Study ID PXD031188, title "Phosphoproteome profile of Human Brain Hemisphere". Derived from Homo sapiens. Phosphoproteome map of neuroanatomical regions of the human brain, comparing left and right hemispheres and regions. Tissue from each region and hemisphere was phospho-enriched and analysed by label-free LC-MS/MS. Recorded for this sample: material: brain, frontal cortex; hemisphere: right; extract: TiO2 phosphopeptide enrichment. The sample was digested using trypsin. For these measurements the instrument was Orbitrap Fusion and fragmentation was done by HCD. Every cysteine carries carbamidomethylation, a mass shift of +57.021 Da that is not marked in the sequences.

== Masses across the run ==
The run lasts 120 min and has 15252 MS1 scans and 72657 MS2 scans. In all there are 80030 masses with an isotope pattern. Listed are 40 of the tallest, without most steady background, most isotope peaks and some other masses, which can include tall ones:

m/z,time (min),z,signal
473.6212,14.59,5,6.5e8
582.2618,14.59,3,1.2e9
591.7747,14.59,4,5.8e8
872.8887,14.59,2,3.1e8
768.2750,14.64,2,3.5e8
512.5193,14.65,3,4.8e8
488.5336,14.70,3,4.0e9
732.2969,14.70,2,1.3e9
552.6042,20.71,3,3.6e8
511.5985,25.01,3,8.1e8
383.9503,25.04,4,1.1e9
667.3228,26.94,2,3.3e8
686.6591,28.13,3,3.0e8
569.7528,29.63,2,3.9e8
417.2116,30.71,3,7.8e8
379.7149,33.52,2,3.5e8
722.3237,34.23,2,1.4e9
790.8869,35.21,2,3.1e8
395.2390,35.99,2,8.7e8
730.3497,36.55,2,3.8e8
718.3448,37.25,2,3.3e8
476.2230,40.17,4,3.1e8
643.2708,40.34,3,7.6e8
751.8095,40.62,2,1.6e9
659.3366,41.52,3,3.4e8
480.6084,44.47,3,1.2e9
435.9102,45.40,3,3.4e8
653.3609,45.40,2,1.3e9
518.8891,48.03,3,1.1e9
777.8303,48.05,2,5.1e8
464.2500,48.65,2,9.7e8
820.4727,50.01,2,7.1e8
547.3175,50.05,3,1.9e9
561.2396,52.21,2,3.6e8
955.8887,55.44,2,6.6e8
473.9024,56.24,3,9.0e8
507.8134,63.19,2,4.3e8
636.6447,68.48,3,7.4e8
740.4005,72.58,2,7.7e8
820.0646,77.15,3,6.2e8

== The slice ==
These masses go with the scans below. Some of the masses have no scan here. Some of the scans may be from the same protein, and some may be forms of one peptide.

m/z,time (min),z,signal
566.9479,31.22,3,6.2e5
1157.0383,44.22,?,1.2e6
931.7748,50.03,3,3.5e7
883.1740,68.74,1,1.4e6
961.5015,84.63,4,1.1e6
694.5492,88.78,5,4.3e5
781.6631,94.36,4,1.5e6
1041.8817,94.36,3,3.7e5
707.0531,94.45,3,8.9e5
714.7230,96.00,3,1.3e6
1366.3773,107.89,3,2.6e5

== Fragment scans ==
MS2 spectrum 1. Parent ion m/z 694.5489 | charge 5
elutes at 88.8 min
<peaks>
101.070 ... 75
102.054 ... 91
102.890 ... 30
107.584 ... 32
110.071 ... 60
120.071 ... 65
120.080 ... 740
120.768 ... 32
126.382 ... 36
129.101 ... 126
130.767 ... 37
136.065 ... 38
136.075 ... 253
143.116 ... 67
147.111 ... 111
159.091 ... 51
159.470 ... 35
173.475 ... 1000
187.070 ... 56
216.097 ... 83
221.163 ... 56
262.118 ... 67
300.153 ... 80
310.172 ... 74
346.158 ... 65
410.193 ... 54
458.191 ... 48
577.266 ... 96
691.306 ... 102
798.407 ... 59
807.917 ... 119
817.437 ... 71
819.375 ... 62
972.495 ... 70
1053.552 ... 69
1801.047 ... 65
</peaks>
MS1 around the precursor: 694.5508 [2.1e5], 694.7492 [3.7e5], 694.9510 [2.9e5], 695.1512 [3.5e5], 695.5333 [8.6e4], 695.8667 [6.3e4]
Top candidate: YRQENQEAVGGFFSQIGELYVVHHLWAYK
P(correct): 0.90
Alternatives: none
Peak annotations: Imm-Q 101.07 | Imm-E 102.05 | Imm-H 110.07 | Imm-F 120.08 | y1-H2O 129.10 | Imm-Y 136.08 | y1 147.11 | Imm-W 159.09 | internal GE 187.07 | internal SQ 216.10 | internal GGF 262.12 | internal EAV 300.15 | y2 310.17 | b5++ 346.16 | b6++ 410.19 | b4 577.27 | b5 691.31 | y13++ 807.92 | y6 817.44 | b6 819.38 | y8 1053.55

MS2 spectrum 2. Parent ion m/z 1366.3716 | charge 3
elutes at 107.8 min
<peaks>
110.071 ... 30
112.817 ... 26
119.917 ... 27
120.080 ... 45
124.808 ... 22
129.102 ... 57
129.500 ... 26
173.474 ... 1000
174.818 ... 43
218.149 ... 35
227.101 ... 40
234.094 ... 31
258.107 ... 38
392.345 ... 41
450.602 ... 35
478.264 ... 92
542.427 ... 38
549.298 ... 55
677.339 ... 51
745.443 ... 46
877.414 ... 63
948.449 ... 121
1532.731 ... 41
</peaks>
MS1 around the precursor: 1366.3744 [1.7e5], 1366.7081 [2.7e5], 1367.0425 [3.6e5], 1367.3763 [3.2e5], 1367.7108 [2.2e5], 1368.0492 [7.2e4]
Top candidate: [Gln->pyro-Glu]-QFAPIHAEAPEFMEMSVEQEILVTGIKVVDLLAPYAK
P(correct): 0.60
Alternatives: other, probability 0.40
Peak annotations: Imm-H 110.07 | Imm-F 120.08 | y1-H2O 129.10 | y2 218.15 | y4 478.26 | y5 549.30 | b6 677.34 | b8 877.41 | b9 948.45

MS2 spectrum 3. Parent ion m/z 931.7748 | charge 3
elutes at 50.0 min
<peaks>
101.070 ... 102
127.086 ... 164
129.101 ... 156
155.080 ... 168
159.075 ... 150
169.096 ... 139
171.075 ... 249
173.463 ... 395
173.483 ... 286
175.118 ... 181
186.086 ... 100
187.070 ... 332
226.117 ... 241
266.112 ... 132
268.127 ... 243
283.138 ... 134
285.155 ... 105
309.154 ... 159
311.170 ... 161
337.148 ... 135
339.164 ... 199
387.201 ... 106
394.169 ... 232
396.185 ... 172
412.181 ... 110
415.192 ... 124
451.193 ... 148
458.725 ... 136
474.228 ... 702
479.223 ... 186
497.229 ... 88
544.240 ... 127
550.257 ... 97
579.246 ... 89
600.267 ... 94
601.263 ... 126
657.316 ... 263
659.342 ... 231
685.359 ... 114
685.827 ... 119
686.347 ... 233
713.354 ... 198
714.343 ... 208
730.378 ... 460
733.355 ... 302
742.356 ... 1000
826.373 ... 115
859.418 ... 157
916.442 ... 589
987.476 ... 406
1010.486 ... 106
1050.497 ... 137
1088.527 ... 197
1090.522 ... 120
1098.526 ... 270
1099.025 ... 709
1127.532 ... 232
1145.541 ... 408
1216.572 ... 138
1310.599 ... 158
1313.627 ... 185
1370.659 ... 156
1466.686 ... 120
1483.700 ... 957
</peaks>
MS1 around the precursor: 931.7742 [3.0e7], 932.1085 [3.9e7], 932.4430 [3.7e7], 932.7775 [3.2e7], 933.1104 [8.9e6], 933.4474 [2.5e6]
Top candidate: no peptide assigned

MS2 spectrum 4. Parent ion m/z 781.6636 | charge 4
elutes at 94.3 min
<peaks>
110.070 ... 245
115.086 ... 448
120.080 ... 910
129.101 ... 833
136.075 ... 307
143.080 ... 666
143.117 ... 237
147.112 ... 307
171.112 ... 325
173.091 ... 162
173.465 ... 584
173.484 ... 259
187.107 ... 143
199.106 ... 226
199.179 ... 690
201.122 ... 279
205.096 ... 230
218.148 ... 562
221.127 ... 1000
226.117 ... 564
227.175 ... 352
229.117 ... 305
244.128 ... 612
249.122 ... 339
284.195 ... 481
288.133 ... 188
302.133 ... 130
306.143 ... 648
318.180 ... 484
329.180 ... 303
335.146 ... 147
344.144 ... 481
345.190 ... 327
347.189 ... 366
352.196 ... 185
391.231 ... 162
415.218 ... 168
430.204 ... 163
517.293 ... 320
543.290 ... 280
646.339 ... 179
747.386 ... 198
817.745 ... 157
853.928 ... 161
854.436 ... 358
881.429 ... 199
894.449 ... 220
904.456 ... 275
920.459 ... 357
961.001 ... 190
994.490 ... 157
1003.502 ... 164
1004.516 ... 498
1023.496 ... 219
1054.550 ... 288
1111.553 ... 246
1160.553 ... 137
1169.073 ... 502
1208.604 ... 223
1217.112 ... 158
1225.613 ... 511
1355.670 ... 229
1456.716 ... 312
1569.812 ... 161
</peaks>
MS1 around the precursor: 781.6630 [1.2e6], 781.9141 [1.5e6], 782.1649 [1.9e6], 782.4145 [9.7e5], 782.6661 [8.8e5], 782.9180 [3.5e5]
Top candidate: AATFGLILDDVSLTHLTFGKEFTEAVEAK
P(correct): 0.99
Alternatives: none
Peak annotations: Imm-H 110.07 | a2 115.09 | Imm-F 120.08 | y1-H2O 129.10 | b2 143.08 | internal GL-CO 143.12 | y1 147.11 | internal GL 171.11 | internal AT 173.09 | internal VS 187.11 | internal LI-CO 199.18 | y2-NH3 201.12 | internal FG 205.10 | y2 218.15 | internal TF-CO 221.13 | b3-H2O 226.12 | internal LI 227.18 | internal LD 229.12 | b3 244.13 | internal TF 249.12 | internal GLI 284.20 | internal TFG-H2O 288.13 | internal DVS 302.13 | internal TFG 306.14 | internal FGL 318.18 | y3-H2O 329.18 | internal LDD 344.14 | y3 347.19 | internal LTH 352.20 | internal DVSL 415.22 | b5-H2O 430.20 | y5 517.29 | b6-H2O 543.29 | y6 646.34 | y7 747.39 | y15++ 853.93 | y8 894.45 | y16++ 904.46 | y17++ 961.00 | y18++ 1004.52 | y9 1023.50 | y20++ 1111.55 | y21-NH3++ 1160.55 | y21++ 1169.07 | y11 1208.60 | y22-NH3++ 1217.11 | y22++ 1225.61 | y12 1355.67 | y13 1456.72 | y14 1569.81

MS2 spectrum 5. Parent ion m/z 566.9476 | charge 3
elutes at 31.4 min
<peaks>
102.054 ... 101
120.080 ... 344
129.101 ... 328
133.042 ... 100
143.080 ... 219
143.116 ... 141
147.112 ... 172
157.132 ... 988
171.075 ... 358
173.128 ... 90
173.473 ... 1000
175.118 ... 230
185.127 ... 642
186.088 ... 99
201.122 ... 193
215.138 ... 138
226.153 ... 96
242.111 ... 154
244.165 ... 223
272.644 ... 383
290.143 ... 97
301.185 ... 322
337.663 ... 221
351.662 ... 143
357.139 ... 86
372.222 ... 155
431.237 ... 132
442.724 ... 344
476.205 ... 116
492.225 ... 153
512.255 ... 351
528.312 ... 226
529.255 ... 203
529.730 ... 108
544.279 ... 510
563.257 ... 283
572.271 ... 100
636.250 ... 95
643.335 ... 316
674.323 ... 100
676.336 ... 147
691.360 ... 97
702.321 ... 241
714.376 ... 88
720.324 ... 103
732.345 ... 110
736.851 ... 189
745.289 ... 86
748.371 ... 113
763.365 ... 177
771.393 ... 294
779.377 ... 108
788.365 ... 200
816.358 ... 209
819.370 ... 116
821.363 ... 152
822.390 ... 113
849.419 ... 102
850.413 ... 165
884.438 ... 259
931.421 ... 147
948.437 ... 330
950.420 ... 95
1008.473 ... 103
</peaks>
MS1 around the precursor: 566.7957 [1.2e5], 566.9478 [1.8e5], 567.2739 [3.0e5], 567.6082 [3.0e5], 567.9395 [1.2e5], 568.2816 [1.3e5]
Top candidate: P[Oxidation]GVMGFPGPKGNDGAPGK
P(correct): 0.35
Alternatives: other, probability 0.65
Peak annotations: Imm-F 120.08 | y1-H2O 129.10 | a2 143.08 | y1 147.11 | b2 171.08 | y3 301.19 | y4 372.22 | b11-H2O++ 512.26 | b7 702.32

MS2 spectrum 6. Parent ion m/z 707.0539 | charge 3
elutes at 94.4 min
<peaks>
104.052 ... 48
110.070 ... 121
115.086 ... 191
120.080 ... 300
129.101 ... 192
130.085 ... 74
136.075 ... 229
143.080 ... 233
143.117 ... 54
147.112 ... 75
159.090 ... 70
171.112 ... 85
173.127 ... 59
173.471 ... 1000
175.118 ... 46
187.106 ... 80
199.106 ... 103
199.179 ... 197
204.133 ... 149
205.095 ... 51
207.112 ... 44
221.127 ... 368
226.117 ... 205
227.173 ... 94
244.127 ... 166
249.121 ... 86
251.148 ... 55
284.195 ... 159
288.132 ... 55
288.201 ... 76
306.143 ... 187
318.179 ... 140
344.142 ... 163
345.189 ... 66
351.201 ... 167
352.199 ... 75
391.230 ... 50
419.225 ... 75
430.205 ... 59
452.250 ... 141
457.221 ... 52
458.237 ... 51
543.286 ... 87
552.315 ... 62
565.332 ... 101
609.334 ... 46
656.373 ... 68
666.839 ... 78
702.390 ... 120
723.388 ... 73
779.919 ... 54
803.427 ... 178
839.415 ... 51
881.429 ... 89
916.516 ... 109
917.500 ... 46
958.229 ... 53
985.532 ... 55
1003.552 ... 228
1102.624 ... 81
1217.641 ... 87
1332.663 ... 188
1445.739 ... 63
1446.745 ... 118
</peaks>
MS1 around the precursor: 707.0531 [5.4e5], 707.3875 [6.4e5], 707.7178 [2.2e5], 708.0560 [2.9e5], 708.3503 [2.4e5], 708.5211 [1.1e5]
Against scan 4, the neutral mass is about 1004.49 Da lighter. Recurring here: scan 4's b2, b3 and y1. Moved by the same mass, divided by the ion's charge: that scan's y14 to 565.33 (y5 here), y21++ to 666.84 (y12++ here).
Top candidate: AATFGLILDDVSLTHLTFGK
P(correct): 0.99
Alternatives: none
Peak annotations: Imm-H 110.07 | a2 115.09 | Imm-F 120.08 | y1-H2O 129.10 | y1-NH3 130.09 | b2 143.08 | internal GL-CO 143.12 | y1 147.11 | internal GL 171.11 | y2-NH3 187.11 | internal LI-CO 199.18 | y2 204.13 | internal FG 205.10 | internal TF-CO 221.13 | b3-H2O 226.12 | internal LI 227.17 | b3 244.13 | internal TF 249.12 | internal HL 251.15 | internal GLI 284.20 | internal TFG-H2O 288.13 | internal TFG 306.14 | internal FGL 318.18 | internal LDD 344.14 | y3 351.20 | internal TFGL 419.23 | b5-H2O 430.21 | y4 452.25 | b6-H2O 543.29 | y5 565.33 | y11++ 609.33 | b7-H2O 656.37 | y12++ 666.84 | y6 702.39 | y13++ 723.39 | y14++ 779.92 | y7 803.43 | y8 916.52 | y9-H2O 985.53 | y9 1003.55 | y10 1102.62 | y11 1217.64 | y12 1332.66 | y13 1445.74

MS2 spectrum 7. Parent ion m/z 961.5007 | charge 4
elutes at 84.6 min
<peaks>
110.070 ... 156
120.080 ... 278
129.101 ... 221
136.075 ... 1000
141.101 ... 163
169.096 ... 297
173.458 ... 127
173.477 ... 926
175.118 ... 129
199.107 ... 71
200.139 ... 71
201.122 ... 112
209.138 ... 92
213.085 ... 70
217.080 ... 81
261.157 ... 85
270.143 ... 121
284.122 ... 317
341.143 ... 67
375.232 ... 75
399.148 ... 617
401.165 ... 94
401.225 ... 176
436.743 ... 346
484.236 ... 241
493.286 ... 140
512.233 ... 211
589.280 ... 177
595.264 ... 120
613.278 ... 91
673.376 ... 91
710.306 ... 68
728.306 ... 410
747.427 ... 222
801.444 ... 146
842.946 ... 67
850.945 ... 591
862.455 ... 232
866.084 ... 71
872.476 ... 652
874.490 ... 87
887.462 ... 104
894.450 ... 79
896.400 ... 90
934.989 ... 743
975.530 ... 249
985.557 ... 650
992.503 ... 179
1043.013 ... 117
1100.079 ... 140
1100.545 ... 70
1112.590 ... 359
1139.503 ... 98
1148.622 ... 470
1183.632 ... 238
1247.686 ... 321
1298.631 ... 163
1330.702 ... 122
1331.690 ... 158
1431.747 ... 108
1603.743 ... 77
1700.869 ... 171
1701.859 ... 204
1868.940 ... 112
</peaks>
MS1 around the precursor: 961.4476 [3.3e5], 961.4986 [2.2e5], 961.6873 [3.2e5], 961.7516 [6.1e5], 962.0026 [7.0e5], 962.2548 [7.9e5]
Top candidate: KGSITSVQAIYVPADDLTDPAPATTFAHLDATTVLSR
P(correct): 0.99
Alternatives: none
Peak annotations: Imm-H 110.07 | Imm-F 120.08 | Imm-Y 136.08 | b2-NH3 169.10 | y1 175.12 | internal SI 201.12 | internal DP 213.09 | internal TD 217.08 | internal PAT 270.14 | internal PAD 284.12 | y3 375.23 | internal PADD 399.15 | b8++ 401.23 | b9++ 436.74 | b10++ 493.29 | internal PADDL 512.23 | internal PADDLT 613.28 | b7 673.38 | y7 747.43 | b8 801.44 | y16++ 850.95 | y8 862.46 | y25+++ 866.08 | b9 872.48 | y18++ 934.99 | y9 975.53 | b10 985.56 | y19++ 992.50 | y20++ 1043.01 | y10 1112.59 | b11 1148.62 | y11 1183.63 | b12 1247.69 | y25++ 1298.63 | y12 1330.70 | y13 1431.75 | y16 1700.87 | y16 isotope 1701.86

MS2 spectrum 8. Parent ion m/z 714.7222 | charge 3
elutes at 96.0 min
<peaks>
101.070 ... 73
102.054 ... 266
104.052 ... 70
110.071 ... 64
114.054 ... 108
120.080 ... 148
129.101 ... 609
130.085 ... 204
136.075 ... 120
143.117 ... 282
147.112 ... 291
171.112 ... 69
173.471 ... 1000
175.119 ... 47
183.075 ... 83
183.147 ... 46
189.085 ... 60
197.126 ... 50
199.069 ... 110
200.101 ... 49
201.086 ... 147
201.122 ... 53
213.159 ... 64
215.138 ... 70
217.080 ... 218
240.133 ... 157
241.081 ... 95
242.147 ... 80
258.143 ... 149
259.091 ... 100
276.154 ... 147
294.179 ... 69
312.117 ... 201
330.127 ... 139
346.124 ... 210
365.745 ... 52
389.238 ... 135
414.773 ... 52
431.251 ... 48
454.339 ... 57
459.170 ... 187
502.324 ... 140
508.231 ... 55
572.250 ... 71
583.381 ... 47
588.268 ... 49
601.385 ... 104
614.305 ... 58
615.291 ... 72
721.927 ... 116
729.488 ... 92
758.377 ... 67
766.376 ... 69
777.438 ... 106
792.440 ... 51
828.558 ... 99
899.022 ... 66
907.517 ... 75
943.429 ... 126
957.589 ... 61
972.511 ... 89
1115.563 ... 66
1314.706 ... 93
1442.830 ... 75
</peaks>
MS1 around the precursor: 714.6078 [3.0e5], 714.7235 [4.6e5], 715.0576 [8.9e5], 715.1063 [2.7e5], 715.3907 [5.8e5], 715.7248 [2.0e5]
Top candidate: [Acetyl]-ASEELQKDLEEVKVLLEK
P(correct): 0.99
Alternatives: none
Peak annotations: Imm-Q 101.07 | Imm-E 102.05 | b1 114.05 | y1-H2O 129.10 | y1-NH3 130.09 | y1 147.11 | b2-H2O 183.08 | b2 201.09 | y2-H2O 258.14 | y2 276.15 | b3-H2O 312.12 | b3 330.13 | internal SEE 346.12 | y3 389.24 | y7++ 414.77 | internal KVLL 454.34 | b4 459.17 | y4 502.32 | b5 572.25 | y5-H2O 583.38 | y5 601.39 | y12++ 721.93 | y6 729.49 | y13-NH3++ 777.44 | y7 828.56 | b8 943.43 | y8 957.59 | y12 1442.83

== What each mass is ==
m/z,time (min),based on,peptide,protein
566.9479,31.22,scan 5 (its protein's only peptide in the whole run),P[Oxidation]GVMGFPGPKGNDGAPGK (only a guess),"COL3A1, if the peptide is right (rests on one peptide)"
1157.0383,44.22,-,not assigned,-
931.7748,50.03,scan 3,not assigned,-
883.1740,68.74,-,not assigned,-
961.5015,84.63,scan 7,KGSITSVQAIYVPADDLTDPAPATTFAHLDATTVLSR,ATP5F1B
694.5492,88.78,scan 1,YRQENQEAVGGFFSQIGELYVVHHLWAYK,NIPSNAP1
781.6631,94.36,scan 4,AATFGLILDDVSLTHLTFGKEFTEAVEAK,PHB1
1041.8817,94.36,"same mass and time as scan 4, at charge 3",AATFGLILDDVSLTHLTFGKEFTEAVEAK,PHB1
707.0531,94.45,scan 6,AATFGLILDDVSLTHLTFGK,PHB1
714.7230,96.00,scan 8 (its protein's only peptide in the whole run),[Acetyl]-ASEELQKDLEEVKVLLEK,CACYBP (rests on one peptide)
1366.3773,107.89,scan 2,[Gln->pyro-Glu]-QFAPIHAEAPEFMEMSVEQEILVTGIKVVDLLAPYAK (uncertain),"ATP5F1B, if the peptide is right"

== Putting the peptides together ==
- Scans 4 and 6: 2 peptides of Prohibitin 1 (PHB1, P35232). These scans cover residues 158-186 of its 272 residues.